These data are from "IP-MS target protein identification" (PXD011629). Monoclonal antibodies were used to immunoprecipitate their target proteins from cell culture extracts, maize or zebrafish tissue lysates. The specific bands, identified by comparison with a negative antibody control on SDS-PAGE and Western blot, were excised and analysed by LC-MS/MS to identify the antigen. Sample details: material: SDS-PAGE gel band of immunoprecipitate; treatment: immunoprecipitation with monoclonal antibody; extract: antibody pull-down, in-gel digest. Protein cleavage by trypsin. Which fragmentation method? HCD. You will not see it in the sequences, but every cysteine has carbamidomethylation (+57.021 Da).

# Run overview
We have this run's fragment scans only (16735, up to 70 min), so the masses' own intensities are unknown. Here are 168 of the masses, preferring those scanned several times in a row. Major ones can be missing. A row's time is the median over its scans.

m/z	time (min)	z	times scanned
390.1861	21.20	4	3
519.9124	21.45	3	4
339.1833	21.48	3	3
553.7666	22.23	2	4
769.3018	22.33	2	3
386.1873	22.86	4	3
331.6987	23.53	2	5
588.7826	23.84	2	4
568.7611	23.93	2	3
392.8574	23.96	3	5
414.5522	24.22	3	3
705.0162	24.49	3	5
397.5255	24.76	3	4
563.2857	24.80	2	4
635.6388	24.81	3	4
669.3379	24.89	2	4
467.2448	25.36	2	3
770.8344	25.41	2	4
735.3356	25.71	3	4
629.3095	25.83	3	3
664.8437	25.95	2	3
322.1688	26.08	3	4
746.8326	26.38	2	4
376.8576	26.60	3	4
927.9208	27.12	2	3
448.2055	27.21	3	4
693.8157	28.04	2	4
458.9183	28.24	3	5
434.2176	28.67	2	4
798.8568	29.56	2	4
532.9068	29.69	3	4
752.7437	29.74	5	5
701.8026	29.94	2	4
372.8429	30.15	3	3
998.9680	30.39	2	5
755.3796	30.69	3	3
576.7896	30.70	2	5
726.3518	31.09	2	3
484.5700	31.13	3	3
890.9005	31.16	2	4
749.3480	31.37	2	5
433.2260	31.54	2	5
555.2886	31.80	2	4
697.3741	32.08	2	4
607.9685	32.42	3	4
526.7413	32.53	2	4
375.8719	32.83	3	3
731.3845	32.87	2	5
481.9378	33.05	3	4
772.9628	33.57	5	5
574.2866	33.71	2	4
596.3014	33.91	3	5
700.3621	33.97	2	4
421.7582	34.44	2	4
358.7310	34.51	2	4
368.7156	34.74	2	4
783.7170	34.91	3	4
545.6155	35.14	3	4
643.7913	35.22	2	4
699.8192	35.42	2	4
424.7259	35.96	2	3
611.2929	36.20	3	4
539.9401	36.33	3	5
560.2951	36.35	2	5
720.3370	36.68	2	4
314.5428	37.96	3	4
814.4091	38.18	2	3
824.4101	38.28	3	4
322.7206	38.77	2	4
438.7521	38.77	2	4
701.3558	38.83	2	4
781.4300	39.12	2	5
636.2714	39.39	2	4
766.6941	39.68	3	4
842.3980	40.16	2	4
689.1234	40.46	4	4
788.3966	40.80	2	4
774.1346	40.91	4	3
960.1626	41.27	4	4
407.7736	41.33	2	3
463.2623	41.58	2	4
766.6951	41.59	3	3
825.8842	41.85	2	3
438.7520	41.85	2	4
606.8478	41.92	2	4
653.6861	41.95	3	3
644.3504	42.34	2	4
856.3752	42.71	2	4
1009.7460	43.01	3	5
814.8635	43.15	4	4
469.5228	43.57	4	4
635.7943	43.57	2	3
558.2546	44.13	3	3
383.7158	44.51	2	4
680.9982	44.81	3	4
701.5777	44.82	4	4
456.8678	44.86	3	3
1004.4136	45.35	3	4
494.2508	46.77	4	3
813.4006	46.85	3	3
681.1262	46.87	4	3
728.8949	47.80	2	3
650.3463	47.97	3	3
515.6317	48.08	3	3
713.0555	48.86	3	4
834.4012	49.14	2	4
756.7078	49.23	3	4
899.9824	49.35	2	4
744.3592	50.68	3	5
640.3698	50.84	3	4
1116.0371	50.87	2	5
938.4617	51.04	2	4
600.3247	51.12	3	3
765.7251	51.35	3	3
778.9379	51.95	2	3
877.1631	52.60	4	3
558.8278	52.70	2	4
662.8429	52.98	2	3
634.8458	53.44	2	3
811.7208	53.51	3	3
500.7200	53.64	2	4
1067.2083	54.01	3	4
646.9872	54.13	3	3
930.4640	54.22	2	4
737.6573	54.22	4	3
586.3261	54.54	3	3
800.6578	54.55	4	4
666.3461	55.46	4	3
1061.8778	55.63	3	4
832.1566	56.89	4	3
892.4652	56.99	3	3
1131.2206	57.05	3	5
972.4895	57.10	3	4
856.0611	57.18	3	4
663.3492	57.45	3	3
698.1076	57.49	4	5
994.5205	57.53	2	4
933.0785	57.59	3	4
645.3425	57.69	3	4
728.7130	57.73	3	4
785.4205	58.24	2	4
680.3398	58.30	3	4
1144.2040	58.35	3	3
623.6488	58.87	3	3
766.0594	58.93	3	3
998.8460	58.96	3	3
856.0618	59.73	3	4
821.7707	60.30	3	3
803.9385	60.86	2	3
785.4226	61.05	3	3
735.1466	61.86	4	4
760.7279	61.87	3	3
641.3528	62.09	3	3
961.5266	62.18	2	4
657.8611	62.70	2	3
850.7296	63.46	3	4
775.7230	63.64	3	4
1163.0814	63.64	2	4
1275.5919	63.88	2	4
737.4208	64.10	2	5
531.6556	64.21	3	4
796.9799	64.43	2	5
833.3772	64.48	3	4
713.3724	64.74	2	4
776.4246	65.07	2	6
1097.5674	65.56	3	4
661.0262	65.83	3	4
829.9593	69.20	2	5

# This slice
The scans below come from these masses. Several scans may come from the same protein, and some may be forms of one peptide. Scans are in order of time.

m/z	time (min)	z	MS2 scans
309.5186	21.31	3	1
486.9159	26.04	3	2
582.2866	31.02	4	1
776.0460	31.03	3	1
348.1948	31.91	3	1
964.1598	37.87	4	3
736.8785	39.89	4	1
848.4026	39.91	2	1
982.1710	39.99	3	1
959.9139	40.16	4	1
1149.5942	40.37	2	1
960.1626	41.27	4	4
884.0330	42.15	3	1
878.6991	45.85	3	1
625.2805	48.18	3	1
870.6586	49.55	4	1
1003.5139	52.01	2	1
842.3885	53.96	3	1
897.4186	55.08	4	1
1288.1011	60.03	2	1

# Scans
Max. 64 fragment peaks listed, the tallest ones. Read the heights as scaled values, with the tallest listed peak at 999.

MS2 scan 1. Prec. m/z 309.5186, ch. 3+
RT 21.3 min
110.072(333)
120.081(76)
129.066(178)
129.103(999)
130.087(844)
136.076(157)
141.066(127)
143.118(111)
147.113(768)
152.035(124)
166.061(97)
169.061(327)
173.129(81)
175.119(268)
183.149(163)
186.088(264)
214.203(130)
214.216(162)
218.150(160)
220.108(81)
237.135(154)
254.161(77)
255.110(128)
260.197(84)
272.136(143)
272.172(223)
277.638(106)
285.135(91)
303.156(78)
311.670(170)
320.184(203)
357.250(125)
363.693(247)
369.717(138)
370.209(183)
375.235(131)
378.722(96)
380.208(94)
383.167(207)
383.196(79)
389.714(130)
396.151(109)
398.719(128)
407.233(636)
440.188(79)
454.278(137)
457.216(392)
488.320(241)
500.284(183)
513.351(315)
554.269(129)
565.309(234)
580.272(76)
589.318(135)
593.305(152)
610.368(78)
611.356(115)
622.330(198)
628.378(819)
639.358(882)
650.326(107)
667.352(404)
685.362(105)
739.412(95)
Candidates:
- LGQDRPIK (almost certain)
Source protein: F-box-like/WD repeat-containing protein TBL1XR1 (TBL1XR1, Q9BZK7, Homo sapiens)
Labelled peaks: y1-H2O at 129.103, y1-NH3 at 130.087, a2 at 143.118, y1 at 147.113, y2 at 260.197, y3 at 357.250, y6-H2O^2+ at 369.717, y6-NH3^2+ at 370.209, y6^2+ at 378.722, y7-NH3^2+ at 398.719, y7^2+ at 407.233, int GQDR at 457.216, y4 at 513.351, y5-H2O at 610.368, y5-NH3 at 611.356, y5 at 628.378, a6 at 639.358, b6-NH3 at 650.326, b6 at 667.352, y6-NH3 at 739.412

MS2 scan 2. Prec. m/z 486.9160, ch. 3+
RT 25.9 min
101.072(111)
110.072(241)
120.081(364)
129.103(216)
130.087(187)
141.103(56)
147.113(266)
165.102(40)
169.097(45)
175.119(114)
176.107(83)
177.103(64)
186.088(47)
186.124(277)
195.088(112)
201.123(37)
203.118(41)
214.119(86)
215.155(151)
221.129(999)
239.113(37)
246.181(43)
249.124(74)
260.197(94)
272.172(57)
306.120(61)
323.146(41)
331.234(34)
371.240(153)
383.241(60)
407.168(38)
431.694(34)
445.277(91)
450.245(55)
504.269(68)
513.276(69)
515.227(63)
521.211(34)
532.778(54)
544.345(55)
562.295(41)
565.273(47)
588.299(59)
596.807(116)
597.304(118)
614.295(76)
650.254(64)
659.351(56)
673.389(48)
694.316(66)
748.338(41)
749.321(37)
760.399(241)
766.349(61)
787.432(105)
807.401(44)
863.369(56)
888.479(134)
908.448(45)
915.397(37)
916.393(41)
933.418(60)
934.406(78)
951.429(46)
Candidates:
- TFQGHTNEVNAIK (almost certain)
Source protein: F-box-like/WD repeat-containing protein TBL1XR1 (TBL1XR1, Q9BZK7, Homo sapiens) (or a close relative)
Labelled peaks: imm Q at 101.072, imm H at 110.072, imm F at 120.081, y1-H2O at 129.103, y1-NH3 at 130.087, y1 at 147.113, int QG at 186.088, int GH at 195.088, int VN at 214.119, a2 at 221.129, int HT at 239.113, b2 at 249.124, y2 at 260.197, int QGH at 323.146, y3 at 331.234, y4 at 445.277, y9-H2O^2+ at 504.269, y9^2+ at 513.276, y10-H2O^2+ at 532.778, y5 at 544.345, y11-H2O^2+ at 596.807, y11-NH3^2+ at 597.304, y6 at 673.389, y7 at 787.432, y8 at 888.479, b8 at 915.397, b8 13C at 916.393
Another precursor seems to contribute: KGQTHTLEDFQR, 3+, precursor 487.25. Ions: y1 at 175.119, b2 at 186.124, y3 at 450.245, y4 at 565.273, y5 at 694.316, y6 at 807.401, y7 at 908.448

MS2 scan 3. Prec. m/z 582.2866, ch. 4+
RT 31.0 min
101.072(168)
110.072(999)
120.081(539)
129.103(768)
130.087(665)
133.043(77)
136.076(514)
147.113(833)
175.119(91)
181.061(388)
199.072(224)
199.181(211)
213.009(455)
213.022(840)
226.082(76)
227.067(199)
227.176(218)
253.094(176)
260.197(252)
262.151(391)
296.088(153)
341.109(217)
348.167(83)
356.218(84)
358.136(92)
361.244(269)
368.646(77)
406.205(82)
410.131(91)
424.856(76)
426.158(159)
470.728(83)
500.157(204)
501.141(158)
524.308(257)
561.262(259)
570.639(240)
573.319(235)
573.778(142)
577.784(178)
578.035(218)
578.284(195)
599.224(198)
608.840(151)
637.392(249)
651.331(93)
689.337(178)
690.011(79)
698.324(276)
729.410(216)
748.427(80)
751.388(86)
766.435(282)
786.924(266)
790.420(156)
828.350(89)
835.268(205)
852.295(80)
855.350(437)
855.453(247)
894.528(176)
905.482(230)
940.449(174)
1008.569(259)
Candidates:
- QDNCVHDLQAHNKEIYTIK (almost certain)
Source protein: F-box-like/WD repeat-containing protein TBL1XR1 (TBL1XR1, Q9BZK7, Homo sapiens)
Labelled peaks: a1 at 101.072, imm H at 110.072, y1-H2O at 129.103, y1-NH3 at 130.087, imm C(cam) at 133.043, imm Y at 136.076, y1 at 147.113, b2-H2O at 226.082, b2-NH3 at 227.067, int HD at 253.094, y2 at 260.197, b3-NH3 at 341.109, b3 at 358.136, y3 at 361.244, b6-H2O^2+ at 368.646, b7-H2O^2+ at 426.158, b4-H2O at 500.157, b4-NH3 at 501.141, y4 at 524.308, y14^3+ at 570.639, y9^2+ at 573.319, prec-H2O^4+ at 577.784, prec-NH3^4+ at 578.035, prec-NH3^4+ 13C at 578.284, b5-H2O at 599.224, y10^2+ at 608.840, y5 at 637.392, y12^2+ at 729.410, y6-H2O at 748.427, y6 at 766.435, y13^2+ at 786.924, b7-NH3 at 852.295, y14^2+ at 855.453, y7 at 894.528, y8 at 1008.569

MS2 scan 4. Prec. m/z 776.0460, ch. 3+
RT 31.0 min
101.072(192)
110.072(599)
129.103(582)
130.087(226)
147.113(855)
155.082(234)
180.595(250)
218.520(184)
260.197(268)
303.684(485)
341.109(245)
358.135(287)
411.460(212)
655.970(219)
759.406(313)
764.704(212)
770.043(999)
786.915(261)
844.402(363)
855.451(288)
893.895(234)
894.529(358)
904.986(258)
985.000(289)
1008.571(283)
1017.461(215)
The same neutral mass as scan 3, at another charge and at about the same time. Shared peaks include scan 3's b3, y1, y2, y7, y8, y13^2+ and y14^2+.
Candidates:
- QDNCVHDLQAHNKEIYTIK (highly likely)
Source protein: F-box-like/WD repeat-containing protein TBL1XR1 (TBL1XR1, Q9BZK7, Homo sapiens)
Labelled peaks: a1 at 101.072, imm H at 110.072, y1-H2O at 129.103, y1-NH3 at 130.087, y1 at 147.113, y2 at 260.197, b3-NH3 at 341.109, b3 at 358.135, prec-H2O^3+ at 770.043, y13^2+ at 786.915, y14^2+ at 855.451, y7 at 894.529, y15^2+ at 904.986, y16^2+ at 985.000, y8 at 1008.571

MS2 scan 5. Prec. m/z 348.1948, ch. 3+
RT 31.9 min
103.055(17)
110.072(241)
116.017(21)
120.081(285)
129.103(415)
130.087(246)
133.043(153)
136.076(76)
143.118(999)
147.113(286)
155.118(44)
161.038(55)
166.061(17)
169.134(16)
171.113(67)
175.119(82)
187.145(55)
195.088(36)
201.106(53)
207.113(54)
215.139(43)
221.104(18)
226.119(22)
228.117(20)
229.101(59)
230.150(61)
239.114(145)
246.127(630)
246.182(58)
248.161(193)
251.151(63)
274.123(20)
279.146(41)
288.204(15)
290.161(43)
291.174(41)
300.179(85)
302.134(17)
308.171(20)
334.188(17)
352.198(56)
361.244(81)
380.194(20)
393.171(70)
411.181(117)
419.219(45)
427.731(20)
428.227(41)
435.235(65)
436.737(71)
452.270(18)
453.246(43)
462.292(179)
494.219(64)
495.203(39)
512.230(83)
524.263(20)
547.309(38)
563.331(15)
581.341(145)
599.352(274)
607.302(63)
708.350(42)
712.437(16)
Candidates:
- GICIHTLTK (almost certain)
Source protein: F-box-like/WD repeat-containing protein TBL1XR1 (TBL1XR1, Q9BZK7, Homo sapiens)
Labelled peaks: imm H at 110.072, y1-H2O at 129.103, y1-NH3 at 130.087, imm C(cam) at 133.043, a2 at 143.118, y1 at 147.113, b2 at 171.113, int TL-CO at 187.145, int TL at 215.139, int HT-H2O at 221.104, y2-H2O at 230.150, int HT at 239.114, int IC-CO at 246.127, y2 at 248.161, int IH at 251.151, int IC at 274.123, y5-H2O^2+ at 291.174, y5^2+ at 300.179, int IHT-H2O at 334.188, int IHT at 352.198, y3 at 361.244, int CIH at 411.181, y7-H2O^2+ at 427.731, y7-NH3^2+ at 428.227, y7^2+ at 436.737, int HTLT at 453.246, y4 at 462.292, int CIHT at 512.230, int ICIH at 524.263, y5-H2O at 581.341, y5 at 599.352, y6 at 712.437

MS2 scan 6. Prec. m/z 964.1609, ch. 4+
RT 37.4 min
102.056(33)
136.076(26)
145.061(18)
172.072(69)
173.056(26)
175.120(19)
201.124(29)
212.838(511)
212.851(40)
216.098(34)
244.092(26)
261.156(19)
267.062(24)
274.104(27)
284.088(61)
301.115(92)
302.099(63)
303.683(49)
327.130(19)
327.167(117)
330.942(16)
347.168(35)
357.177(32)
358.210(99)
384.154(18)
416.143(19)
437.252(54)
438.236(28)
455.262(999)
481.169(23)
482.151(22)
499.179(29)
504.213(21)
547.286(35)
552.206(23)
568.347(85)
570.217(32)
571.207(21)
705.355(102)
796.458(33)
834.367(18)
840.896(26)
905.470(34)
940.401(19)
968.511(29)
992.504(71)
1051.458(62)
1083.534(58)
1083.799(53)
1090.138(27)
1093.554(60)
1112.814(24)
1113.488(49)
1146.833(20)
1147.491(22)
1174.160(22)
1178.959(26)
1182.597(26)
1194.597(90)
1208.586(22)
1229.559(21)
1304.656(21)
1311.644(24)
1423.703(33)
Candidates:
- N(deam)GENTANGEENGAHTIANNHTDM(ox)MEVDGDVEIPPNK picked at isotope +2 (more likely than not)
- NGEN(deam)TANGEENGAHTIANNHTDM(ox)MEVDGDVEIPPNK picked at isotope +2 (less likely)
Source protein: F-box-like/WD repeat-containing protein TBL1XR1 (TBL1XR1, Q9BZK7, Homo sapiens)
Labelled peaks for the first candidate: imm E at 102.056, a2 at 145.061, int NG at 172.072, b2 at 173.056, int NT at 216.098, int EN at 244.092, y2 at 261.156, a3 at 274.104, b3-H2O at 284.088, int GEN at 301.115, b3 at 302.099, y3 at 358.210, b4 at 416.143, y4-H2O at 437.252, y4-NH3 at 438.236, y4 at 455.262, b5-H2O at 499.179, y5 at 568.347, b6-H2O at 570.217, y7 at 796.458, y9 at 968.511, y10 at 1083.534, y11 at 1182.597, y12 at 1311.644

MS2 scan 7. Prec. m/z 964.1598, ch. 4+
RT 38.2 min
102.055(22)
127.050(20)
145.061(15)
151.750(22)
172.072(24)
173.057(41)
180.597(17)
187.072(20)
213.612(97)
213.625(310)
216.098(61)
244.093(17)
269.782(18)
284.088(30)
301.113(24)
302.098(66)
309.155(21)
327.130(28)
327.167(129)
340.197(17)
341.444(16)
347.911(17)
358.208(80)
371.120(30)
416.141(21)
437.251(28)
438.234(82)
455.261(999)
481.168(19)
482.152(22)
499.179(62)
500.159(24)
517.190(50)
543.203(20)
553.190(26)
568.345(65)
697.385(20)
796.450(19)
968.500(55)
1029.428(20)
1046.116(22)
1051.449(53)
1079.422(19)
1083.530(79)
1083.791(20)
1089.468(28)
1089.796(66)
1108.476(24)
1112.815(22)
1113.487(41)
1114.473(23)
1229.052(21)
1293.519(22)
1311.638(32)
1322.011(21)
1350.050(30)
Candidates:
- N(deam)GENTANGEENGAHTIANNHTDM(ox)MEVDGDVEIPPNK picked at isotope +2 (highly likely)
Source protein: F-box-like/WD repeat-containing protein TBL1XR1 (TBL1XR1, Q9BZK7, Homo sapiens)
Labelled peaks: imm E at 102.055, a2 at 145.061, int NG at 172.072, b2 at 173.057, int GE at 187.072, int NT at 216.098, int EN at 244.093, b3-H2O at 284.088, int GEN at 301.113, b3 at 302.098, int PPN at 309.155, y3-H2O at 340.197, y3 at 358.208, b4 at 416.141, y4-H2O at 437.251, y4-NH3 at 438.234, y4 at 455.261, b5-H2O at 499.179, b5-NH3 at 500.159, b5 at 517.190, y5 at 568.345, y6 at 697.385, y7 at 796.450, y9 at 968.500, y10 at 1083.530, y12 at 1311.638

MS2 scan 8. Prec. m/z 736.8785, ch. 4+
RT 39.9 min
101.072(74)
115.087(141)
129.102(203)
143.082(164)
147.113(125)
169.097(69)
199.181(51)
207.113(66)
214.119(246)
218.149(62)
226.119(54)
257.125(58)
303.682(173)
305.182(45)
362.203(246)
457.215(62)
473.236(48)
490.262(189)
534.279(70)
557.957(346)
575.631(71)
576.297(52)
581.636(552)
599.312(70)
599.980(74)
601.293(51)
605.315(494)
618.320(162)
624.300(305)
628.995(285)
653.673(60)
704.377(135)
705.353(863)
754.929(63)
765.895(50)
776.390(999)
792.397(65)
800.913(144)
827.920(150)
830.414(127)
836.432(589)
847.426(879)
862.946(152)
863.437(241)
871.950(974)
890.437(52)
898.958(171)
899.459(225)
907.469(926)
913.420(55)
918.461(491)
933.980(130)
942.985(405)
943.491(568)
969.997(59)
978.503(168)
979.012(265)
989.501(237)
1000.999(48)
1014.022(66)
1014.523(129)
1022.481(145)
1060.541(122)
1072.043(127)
Candidates:
- QQAYRDKLAQQQAAAAAAAAAAASQQGSAK (almost certain)
Source protein: F-box-like/WD repeat-containing protein TBL1XR1 (TBL1XR1, Q9BZK7, Homo sapiens)
Labelled peaks: a1 at 101.072, int AA-CO at 115.087, y1-H2O at 129.102, int AA at 143.082, y1 at 147.113, int AAA at 214.119, y2 at 218.149, b2 at 257.125, y3 at 305.182, y4 at 362.203, y5-NH3 at 473.236, y5 at 490.262, b14^3+ at 534.279, b15^3+ at 557.957, b16^3+ at 581.636, y6-NH3 at 601.293, b17^3+ at 605.315, y6 at 618.320, b18^3+ at 628.995, y7 at 705.353, y8 at 776.390, b14-NH3^2+ at 792.397, b14^2+ at 800.913, b15-NH3^2+ at 827.920, b15^2+ at 836.432, y9 at 847.426, b16-H2O^2+ at 862.946, b16-NH3^2+ at 863.437, b16^2+ at 871.950, b17-NH3^2+ at 898.958, b17-NH3^2+ 13C at 899.459, b17^2+ at 907.469, y10 at 918.461, b18-H2O^2+ at 933.980, b18^2+ at 942.985, b18^2+ 13C at 943.491, b19-NH3^2+ at 969.997, b19^2+ at 978.503, b19^2+ 13C at 979.012, y11 at 989.501, b20^2+ at 1014.022, b20^2+ 13C at 1014.523, y12 at 1060.541

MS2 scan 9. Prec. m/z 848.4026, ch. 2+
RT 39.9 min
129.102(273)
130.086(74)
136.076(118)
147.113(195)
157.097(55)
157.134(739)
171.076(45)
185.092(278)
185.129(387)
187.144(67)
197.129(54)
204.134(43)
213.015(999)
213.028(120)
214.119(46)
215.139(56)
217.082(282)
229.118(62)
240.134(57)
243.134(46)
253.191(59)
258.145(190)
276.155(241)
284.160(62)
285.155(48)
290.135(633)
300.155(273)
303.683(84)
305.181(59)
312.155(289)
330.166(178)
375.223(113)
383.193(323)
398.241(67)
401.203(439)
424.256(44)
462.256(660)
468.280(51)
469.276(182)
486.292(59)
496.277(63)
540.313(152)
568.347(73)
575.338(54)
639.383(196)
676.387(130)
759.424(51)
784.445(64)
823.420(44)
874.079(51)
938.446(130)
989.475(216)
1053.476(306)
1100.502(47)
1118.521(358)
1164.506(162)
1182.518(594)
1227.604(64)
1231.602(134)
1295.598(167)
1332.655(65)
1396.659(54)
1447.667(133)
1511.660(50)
Candidates:
- ALDTLEDDM(ox)TISVEK (almost certain)
Source protein: Squalene synthase (FDFT1, P37268, Homo sapiens)
Labelled peaks: y1-H2O at 129.102, y1-NH3 at 130.086, y1 at 147.113, a2 at 157.134, b2 at 185.129, int TL-CO at 187.144, int TL-H2O at 197.129, int TL at 215.139, int DT at 217.082, int LD at 229.118, int LE at 243.134, y2-H2O at 258.145, y2 at 276.155, b3 at 300.155, int LDT-H2O at 312.155, int LDT at 330.166, y3 at 375.223, b4-H2O at 383.193, b4 at 401.203, y4 at 462.256, b5-H2O at 496.277, y5 at 575.338, y6 at 676.387, y7-CH4SO at 759.424, y7 at 823.420, y8 at 938.446, y9-CH4SO at 989.475, y9 at 1053.476, y10-CH4SO at 1118.521, y10-H2O at 1164.506, y10 at 1182.518, y11-CH4SO at 1231.602, y11 at 1295.598, y12-CH4SO at 1332.655, y12 at 1396.659

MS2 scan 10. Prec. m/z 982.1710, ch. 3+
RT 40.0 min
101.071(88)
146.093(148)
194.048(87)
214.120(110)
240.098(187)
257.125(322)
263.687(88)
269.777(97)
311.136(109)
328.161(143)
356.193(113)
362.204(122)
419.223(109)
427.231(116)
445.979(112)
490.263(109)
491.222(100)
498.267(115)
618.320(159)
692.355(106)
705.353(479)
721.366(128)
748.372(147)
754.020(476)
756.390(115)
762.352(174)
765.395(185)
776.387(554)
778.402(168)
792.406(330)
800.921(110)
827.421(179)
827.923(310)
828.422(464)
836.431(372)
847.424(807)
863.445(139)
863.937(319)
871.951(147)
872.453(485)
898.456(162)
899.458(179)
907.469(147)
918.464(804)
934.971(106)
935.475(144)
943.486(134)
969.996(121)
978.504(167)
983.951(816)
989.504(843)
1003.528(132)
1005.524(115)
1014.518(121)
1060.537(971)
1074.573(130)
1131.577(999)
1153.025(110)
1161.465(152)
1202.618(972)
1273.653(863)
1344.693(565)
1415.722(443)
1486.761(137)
Same neutral mass as scan 8, in a different charge state and at about the same time. Recurring here: scan 8's y5, y6, y7, y8, y9, y10, y11 and y12.
Candidates:
- QQAYRDKLAQQQAAAAAAAAAAASQQGSAK (almost certain)
Source protein: F-box-like/WD repeat-containing protein TBL1XR1 (TBL1XR1, Q9BZK7, Homo sapiens)
Labelled peaks: a1 at 101.071, int AAA at 214.120, b2-NH3 at 240.098, b2 at 257.125, b3-NH3 at 311.136, b3 at 328.161, y4 at 362.204, y5 at 490.263, b4 at 491.222, y6 at 618.320, y7 at 705.353, b12-NH3^2+ at 721.366, b13-H2O^2+ at 756.390, b6 at 762.352, b13^2+ at 765.395, y8 at 776.387, b14-NH3^2+ at 792.406, b14^2+ at 800.921, b15-H2O^2+ at 827.421, b15-NH3^2+ at 827.923, b15-NH3^2+ 13C at 828.422, b15^2+ at 836.431, y9 at 847.424, b16-NH3^2+ at 863.445, b16^2+ at 871.951, b17-H2O^2+ at 898.456, b17^2+ at 907.469, y10 at 918.464, b19-NH3^2+ at 969.996, b19^2+ at 978.504, y11 at 989.504, b8 at 1003.528, b20-NH3^2+ at 1005.524, y12 at 1060.537, b9 at 1074.573, y13 at 1131.577, b10 at 1202.618, y15 at 1273.653, y16 at 1344.693, y17 at 1415.722, y18 at 1486.761

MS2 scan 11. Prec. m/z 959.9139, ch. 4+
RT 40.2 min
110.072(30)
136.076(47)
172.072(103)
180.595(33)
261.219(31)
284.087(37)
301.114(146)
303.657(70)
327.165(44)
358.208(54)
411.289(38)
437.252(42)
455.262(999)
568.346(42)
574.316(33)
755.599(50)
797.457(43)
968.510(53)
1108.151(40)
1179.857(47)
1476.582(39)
Candidates:
- NGENTAN(deam)GEENGAHTIANNHTDMMEVDGDVEIPPNK picked at isotope +1 (less likely)
- NGENTANGEEN(deam)GAHTIANNHTDMMEVDGDVEIPPNK picked at isotope +1 (less likely)
Source protein: F-box-like/WD repeat-containing protein TBL1XR1 (TBL1XR1, Q9BZK7, Homo sapiens), if the peptide is right
Labelled peaks for the first candidate: imm H at 110.072, b2 at 172.072, b3-NH3 at 284.087, b3 at 301.114, y3 at 358.208, y4-H2O at 437.252, y4 at 455.262, y5 at 568.346, y9 at 968.510

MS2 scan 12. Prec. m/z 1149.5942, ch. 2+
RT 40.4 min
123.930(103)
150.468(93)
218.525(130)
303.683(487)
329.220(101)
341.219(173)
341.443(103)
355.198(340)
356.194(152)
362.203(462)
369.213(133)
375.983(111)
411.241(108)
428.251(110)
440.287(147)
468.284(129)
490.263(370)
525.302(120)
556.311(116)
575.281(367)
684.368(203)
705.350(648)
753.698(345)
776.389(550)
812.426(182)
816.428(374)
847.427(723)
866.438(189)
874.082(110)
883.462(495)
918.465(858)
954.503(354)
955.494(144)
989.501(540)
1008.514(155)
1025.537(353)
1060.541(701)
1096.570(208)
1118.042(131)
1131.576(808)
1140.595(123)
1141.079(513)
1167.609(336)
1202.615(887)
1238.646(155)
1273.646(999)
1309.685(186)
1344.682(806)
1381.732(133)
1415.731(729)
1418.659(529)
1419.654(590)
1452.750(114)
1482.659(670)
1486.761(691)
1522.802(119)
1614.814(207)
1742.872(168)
Against scan 8, the neutral mass is about 646.31 Da lighter. The peaks in common include that scan's y4, y5, y7, y8, y9, y10, y11 and y12.
Candidates:
- DKLAQQQAAAAAAAAAAASQQGSAK (almost certain)
Source protein: F-box-like/WD repeat-containing protein TBL1XR1 (TBL1XR1, Q9BZK7, Homo sapiens)
Labelled peaks: a3 at 329.220, y4 at 362.203, b4 at 428.251, y5 at 490.263, b5 at 556.311, b6 at 684.368, y7 at 705.350, y8 at 776.389, b7 at 812.426, y9 at 847.427, b8-NH3 at 866.438, b8 at 883.462, y10 at 918.465, b9 at 954.503, y11 at 989.501, b10-NH3 at 1008.514, b10 at 1025.537, y12 at 1060.541, b11 at 1096.570, y13 at 1131.576, prec-H2O^2+ at 1140.595, prec-NH3^2+ at 1141.079, b12 at 1167.609, y14 at 1202.615, b13 at 1238.646, y15 at 1273.646, b14 at 1309.685, y16 at 1344.682, y17 at 1415.731, y18 at 1486.761, b17 at 1522.802, y19 at 1614.814, y20 at 1742.872
Another precursor seems to contribute: IPSAVGYQPTLATDM(ox)GTM(ox)QER, 2+, precursor 1149.54. Ions: b4 at 369.213, b5 at 468.284, b6 at 525.302, b8 at 816.428, y13 at 1482.659

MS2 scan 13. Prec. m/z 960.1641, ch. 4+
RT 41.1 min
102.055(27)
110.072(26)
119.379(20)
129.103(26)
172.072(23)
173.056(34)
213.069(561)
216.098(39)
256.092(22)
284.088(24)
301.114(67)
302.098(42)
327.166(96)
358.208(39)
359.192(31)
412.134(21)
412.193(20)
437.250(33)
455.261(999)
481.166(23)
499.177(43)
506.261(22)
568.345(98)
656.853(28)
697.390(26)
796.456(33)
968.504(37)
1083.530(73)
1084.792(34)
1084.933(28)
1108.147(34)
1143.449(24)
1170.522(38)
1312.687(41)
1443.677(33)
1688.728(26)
Candidates:
- N(deam)GENTANGEENGAHTIANNHTDMMEVDGDVEIPPNK picked at isotope +2 (less likely)
- NGENTANGEEN(deam)GAHTIANNHTDMMEVDGDVEIPPNK picked at isotope +2 (less likely)
- NGENTAN(deam)GEENGAHTIANNHTDMMEVDGDVEIPPNK picked at isotope +2 (less likely)
- NGENTANGEENGAHTIANN(deam)HTDMMEVDGDVEIPPNK picked at isotope +2 (less likely)
Source protein: F-box-like/WD repeat-containing protein TBL1XR1 (TBL1XR1, Q9BZK7, Homo sapiens), if the peptide is right
Labelled peaks for the first candidate: imm E at 102.055, imm H at 110.072, y1-H2O at 129.103, int NG at 172.072, b2 at 173.056, int NT at 216.098, b3-H2O at 284.088, int GEN at 301.114, b3 at 302.098, y3 at 358.208, y4-H2O at 437.250, y4 at 455.261, b5-H2O at 499.177, y5 at 568.345, y6 at 697.390, y7 at 796.456, y9 at 968.504, y10 at 1083.530

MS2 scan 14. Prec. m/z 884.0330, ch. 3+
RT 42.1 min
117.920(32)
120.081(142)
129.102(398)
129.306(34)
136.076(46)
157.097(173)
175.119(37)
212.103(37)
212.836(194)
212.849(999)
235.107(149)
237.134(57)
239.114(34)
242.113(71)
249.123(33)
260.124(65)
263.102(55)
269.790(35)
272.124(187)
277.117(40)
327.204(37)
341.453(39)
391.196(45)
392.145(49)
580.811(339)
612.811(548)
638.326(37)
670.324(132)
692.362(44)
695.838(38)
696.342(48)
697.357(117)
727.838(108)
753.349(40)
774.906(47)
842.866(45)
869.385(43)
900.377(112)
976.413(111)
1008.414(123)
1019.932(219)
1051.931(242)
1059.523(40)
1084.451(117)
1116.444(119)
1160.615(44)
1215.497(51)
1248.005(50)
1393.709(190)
Candidates:
- GVDFESSEDDDDDPFM(ox)NTSSLRR (almost certain)
Source protein: Double-strand break repair protein MRE11 (MRE11, P49959, Homo sapiens)
Labelled peaks: imm F at 120.081, a2 at 129.102, b2 at 157.097, y1 at 175.119, b3 at 272.124, int DFE at 392.145, y10-CH4SO^2+ at 580.811, y10^2+ at 612.811, y11-CH4SO^2+ at 638.326, y11^2+ at 670.324, y12-CH4SO^2+ at 695.838, y12-CH4SO^2+ 13C at 696.342, y12^2+ at 727.838, y14^2+ at 842.866, y15^2+ at 900.377, y17-CH4SO^2+ at 976.413, y17^2+ at 1008.414, y18-CH4SO^2+ at 1019.932, y18^2+ at 1051.931, y19-CH4SO^2+ at 1084.451, y19^2+ at 1116.444, y10-CH4SO at 1160.615

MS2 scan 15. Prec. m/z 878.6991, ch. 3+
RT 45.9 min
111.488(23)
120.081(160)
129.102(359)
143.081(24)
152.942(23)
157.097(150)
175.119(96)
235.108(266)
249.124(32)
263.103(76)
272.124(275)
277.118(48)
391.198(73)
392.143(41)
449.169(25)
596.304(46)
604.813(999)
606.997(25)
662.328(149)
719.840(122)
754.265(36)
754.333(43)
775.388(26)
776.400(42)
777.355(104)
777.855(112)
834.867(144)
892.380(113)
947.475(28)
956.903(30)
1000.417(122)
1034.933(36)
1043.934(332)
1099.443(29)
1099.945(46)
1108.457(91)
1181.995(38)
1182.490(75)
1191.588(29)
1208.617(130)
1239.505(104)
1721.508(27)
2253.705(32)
Relative to scan 14, the neutral mass is about 16.00 Da lighter. The peaks in common include scan 14's b2, b3 and y1. Moved by the same mass, divided by the ion's charge: that scan's y10^2+ to 604.813, y11^2+ to 662.328, y12^2+ to 719.840, y14^2+ to 834.867, y15^2+ to 892.380.
Candidates:
- GVDFESSEDDDDDPFMNTSSLRR (almost certain)
Source protein: Double-strand break repair protein MRE11 (MRE11, P49959, Homo sapiens)
Labelled peaks: imm F at 120.081, a2 at 129.102, b2 at 157.097, y1 at 175.119, int DF-CO at 235.108, int FE-CO at 249.124, int DF at 263.103, b3 at 272.124, int FE at 277.118, int DFE at 392.143, y10-NH3^2+ at 596.304, y10^2+ at 604.813, y11^2+ at 662.328, y12^2+ at 719.840, y13^2+ at 777.355, y13^2+ 13C at 777.855, y14^2+ at 834.867, y15^2+ at 892.380, y8-NH3 at 947.475, y16^2+ at 956.903, y17^2+ at 1000.417, y18-H2O^2+ at 1034.933, y18^2+ at 1043.934, y19-H2O^2+ at 1099.443, y19-NH3^2+ at 1099.945, y19^2+ at 1108.457, y20^2+ at 1181.995, y20^2+ 13C at 1182.490, y10-NH3 at 1191.588, y10 at 1208.617, y21^2+ at 1239.505

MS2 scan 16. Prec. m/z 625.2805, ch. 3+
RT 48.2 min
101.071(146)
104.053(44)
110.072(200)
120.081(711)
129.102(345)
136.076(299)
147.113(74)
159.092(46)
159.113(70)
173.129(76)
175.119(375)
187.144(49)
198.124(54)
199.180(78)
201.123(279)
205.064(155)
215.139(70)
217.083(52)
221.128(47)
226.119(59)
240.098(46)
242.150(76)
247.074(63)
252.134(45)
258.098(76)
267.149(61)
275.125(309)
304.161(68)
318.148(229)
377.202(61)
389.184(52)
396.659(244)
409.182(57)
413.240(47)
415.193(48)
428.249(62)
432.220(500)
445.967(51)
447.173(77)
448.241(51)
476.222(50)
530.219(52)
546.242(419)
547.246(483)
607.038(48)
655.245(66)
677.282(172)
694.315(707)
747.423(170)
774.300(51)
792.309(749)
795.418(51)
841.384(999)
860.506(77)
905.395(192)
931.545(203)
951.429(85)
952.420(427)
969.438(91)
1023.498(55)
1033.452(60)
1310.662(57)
Candidates:
- HHGDVMDLQFFDQER (almost certain)
Source protein: Nucleoporin Nup43 (NUP43, Q8NFH3, Homo sapiens)
Labelled peaks: imm Q at 101.071, imm M at 104.053, imm H at 110.072, imm F at 120.081, y1 at 175.119, int LQ at 242.150, int MD at 247.074, b2 at 275.125, y2 at 304.161, b7^2+ at 396.659, int HGDV at 409.182, y3-NH3 at 415.193, y3 at 432.220, b4 at 447.173, y7-H2O^2+ at 476.222, y4-NH3 at 530.219, b5 at 546.242, y4 at 547.246, b6 at 677.282, y5 at 694.315, b7-H2O at 774.300, b7 at 792.309, y6 at 841.384, b8 at 905.395, y7-H2O at 951.429, y7-NH3 at 952.420, y7 at 969.438, b9 at 1033.452

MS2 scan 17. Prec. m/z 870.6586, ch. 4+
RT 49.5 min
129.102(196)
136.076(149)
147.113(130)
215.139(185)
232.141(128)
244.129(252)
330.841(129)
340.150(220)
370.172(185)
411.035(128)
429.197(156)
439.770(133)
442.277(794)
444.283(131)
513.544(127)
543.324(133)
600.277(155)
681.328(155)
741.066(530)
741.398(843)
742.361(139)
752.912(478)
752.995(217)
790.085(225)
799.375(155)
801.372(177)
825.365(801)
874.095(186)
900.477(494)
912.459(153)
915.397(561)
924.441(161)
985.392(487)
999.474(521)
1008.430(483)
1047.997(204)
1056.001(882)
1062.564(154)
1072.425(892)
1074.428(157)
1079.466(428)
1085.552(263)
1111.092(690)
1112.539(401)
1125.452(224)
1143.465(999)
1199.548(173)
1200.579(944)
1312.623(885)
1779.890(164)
Candidates:
- TFQGHTNEVNAIKWDPTGNLLASCSDDM(ox)TLK (highly likely)
Source protein: F-box-like/WD repeat-containing protein TBL1XR1 (TBL1XR1, Q9BZK7, Homo sapiens)
Labelled peaks: y1-H2O at 129.102, y1 at 147.113, int PTGN at 370.172, y4-CH4SO at 444.283, b11^2+ at 600.277, y7 at 825.365, b8 at 915.397, y8 at 985.392, y9-CH4SO at 1008.430, b19^2+ at 1056.001, y9 at 1072.425, y10-CH4SO at 1079.466, b20^2+ at 1112.539, y10-H2O at 1125.452, y10 at 1143.465, b11 at 1199.548, b12 at 1312.623

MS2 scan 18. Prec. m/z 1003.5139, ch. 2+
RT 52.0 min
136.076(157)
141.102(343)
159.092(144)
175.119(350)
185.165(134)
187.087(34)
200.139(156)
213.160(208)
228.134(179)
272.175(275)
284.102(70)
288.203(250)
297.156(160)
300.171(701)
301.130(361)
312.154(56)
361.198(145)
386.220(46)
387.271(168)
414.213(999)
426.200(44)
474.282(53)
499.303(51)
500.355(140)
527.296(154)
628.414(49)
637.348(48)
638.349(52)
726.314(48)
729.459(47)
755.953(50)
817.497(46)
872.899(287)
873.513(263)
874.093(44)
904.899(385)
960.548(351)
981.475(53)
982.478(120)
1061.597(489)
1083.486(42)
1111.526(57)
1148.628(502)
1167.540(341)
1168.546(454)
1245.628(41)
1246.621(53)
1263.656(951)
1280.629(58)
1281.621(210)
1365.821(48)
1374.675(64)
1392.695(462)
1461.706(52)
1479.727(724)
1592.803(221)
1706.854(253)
Candidates:
- IWNLSEN(deam)STSGSTQLVLR (almost certain)
Source protein: F-box-like/WD repeat-containing protein TBL1XR1 (TBL1XR1, Q9BZK7, Homo sapiens)
Labelled peaks: imm W at 159.092, y1 at 175.119, int LV-CO at 185.165, int NL-CO at 200.139, int LV at 213.160, int NL at 228.134, a2 at 272.175, y2 at 288.203, b2 at 300.171, int WN at 301.130, a3 at 386.220, y3 at 387.271, b3 at 414.213, a4 at 499.303, y4 at 500.355, b4 at 527.296, y5 at 628.414, y6 at 729.459, y8 at 873.513, y9 at 960.548, y10 at 1061.597, y11 at 1148.628, y12-NH3 at 1246.621, y12 at 1263.656, y13-H2O at 1374.675, y13 at 1392.695, y14-H2O at 1461.706, y14 at 1479.727, y15 at 1592.803, y16 at 1706.854

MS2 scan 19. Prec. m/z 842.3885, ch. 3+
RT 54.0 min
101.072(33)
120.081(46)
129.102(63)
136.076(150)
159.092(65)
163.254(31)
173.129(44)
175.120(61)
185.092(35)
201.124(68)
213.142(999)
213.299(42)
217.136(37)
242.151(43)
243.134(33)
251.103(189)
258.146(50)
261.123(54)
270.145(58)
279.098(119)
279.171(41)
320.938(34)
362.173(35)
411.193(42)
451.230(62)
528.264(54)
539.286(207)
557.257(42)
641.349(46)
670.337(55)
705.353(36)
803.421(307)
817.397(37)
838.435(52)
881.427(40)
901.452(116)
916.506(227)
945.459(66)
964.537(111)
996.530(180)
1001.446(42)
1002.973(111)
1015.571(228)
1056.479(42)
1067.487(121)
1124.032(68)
Candidates:
- DYLEDQQGGREFWPQEVWSR (highly likely)
Source protein: Squalene synthase (FDFT1, P37268, Homo sapiens)
Labelled peaks: imm Q at 101.072, imm F at 120.081, imm Y at 136.076, imm W at 159.092, y1 at 175.120, a2 at 251.103, b2 at 279.098, y7^2+ at 451.230, y13^2+ at 817.397, y14^2+ at 881.427, y7 at 901.452, y15^2+ at 945.459, y16^2+ at 1002.973, y17^2+ at 1067.487, y18^2+ at 1124.032

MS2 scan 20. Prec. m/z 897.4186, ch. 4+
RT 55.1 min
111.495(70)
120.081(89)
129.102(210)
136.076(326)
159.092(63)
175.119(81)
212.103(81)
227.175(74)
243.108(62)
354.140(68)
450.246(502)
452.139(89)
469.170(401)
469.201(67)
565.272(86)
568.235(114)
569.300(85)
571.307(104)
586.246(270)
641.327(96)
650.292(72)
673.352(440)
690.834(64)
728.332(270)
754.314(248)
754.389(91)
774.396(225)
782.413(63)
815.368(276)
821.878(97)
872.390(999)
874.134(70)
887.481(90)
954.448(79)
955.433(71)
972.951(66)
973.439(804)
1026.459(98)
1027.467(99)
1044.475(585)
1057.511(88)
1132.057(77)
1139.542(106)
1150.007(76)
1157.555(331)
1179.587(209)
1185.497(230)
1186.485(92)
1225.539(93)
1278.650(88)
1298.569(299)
Candidates:
- EGGQDVPSNKDVTSLDWNSEGTLLATGSYDGFAR (highly likely)
Source protein: F-box-like/WD repeat-containing protein TBL1XR1 (TBL1XR1, Q9BZK7, Homo sapiens)
Labelled peaks: imm F at 120.081, imm Y at 136.076, imm W at 159.092, y1 at 175.119, int LL at 227.175, int GGQ at 243.108, b4-H2O at 354.140, y4 at 450.246, b5-H2O at 469.170, y5 at 565.272, b6-H2O at 568.235, b6 at 586.246, int PSNKDV at 641.327, y6 at 728.332, y7 at 815.368, b16^2+ at 821.878, y8 at 872.390, y9-H2O at 955.433, y18^2+ at 972.951, y9 at 973.439, y10-H2O at 1026.459, y10-H2O 13C at 1027.467, y10 at 1044.475, y11-H2O at 1139.542, b22-H2O^2+ at 1150.007, y11 at 1157.555

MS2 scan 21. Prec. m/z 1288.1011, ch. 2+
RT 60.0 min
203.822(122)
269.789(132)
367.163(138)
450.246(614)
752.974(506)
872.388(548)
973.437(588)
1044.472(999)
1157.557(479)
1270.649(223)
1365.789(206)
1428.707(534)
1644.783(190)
Against scan 20, this peptide measures about 1011.46 Da lighter. The peaks in common include that scan's y4, y8, y9, y10 and y11.
Candidates:
- DVTSLDWNSEGTLLATGSYDGFAR (highly likely)
Source protein: F-box-like/WD repeat-containing protein TBL1XR1 (TBL1XR1, Q9BZK7, Homo sapiens)
Labelled peaks: y4 at 450.246, y8 at 872.388, y9 at 973.437, y10 at 1044.472, y11 at 1157.557, y12 at 1270.649, y14 at 1428.707, y16 at 1644.783

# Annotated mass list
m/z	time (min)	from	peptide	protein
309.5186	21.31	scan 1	LGQDRPIK	TBL1XR1
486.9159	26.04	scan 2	TFQGHTNEVNAIK	TBL1XR1 (or a close relative)
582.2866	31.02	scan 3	QDNCVHDLQAHNKEIYTIK	TBL1XR1
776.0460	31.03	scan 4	QDNCVHDLQAHNKEIYTIK	TBL1XR1
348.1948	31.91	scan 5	GICIHTLTK	TBL1XR1
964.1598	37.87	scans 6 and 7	N(deam)GENTANGEENGAHTIANNHTDM(ox)MEVDGDVEIPPNK picked at isotope +2	TBL1XR1
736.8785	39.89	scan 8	QQAYRDKLAQQQAAAAAAAAAAASQQGSAK	TBL1XR1
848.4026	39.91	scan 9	ALDTLEDDM(ox)TISVEK	FDFT1
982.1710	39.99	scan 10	QQAYRDKLAQQQAAAAAAAAAAASQQGSAK	TBL1XR1
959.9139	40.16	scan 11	NGENTAN(deam)GEENGAHTIANNHTDMMEVDGDVEIPPNK picked at isotope +1 (only a guess)	TBL1XR1, if the peptide is right
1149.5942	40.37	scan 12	DKLAQQQAAAAAAAAAAASQQGSAK	TBL1XR1
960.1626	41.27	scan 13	N(deam)GENTANGEENGAHTIANNHTDMMEVDGDVEIPPNK picked at isotope +2 (only a guess)	TBL1XR1, if the peptide is right
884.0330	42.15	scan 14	GVDFESSEDDDDDPFM(ox)NTSSLRR	MRE11
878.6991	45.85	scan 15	GVDFESSEDDDDDPFMNTSSLRR	MRE11
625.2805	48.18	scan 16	HHGDVMDLQFFDQER	NUP43
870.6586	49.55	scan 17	TFQGHTNEVNAIKWDPTGNLLASCSDDM(ox)TLK	TBL1XR1
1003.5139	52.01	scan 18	IWNLSEN(deam)STSGSTQLVLR	TBL1XR1
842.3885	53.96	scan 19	DYLEDQQGGREFWPQEVWSR	FDFT1
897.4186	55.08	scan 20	EGGQDVPSNKDVTSLDWNSEGTLLATGSYDGFAR	TBL1XR1
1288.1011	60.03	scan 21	DVTSLDWNSEGTLLATGSYDGFAR	TBL1XR1

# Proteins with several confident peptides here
- Scans 1, 2, 3, 4, 5, 6, 7, 8, 10, 12, 17, 18, 20 and 21: 11 peptides of F-box-like/WD repeat-containing protein TBL1XR1 (TBL1XR1, Q9BZK7, Homo sapiens). These scans cover residues 96-161, 195-212, 217-250, 336-374, 380-398 and 432-440 of its 514 residues. 1 of the peptides could also come from a close relative. Scans 11 and 13 may belong here too.
- Scans 9 and 19: 2 peptides of Squalene synthase (FDFT1, P37268, Homo sapiens). These scans cover residues 78-92 and 219-238 of its 417 residues.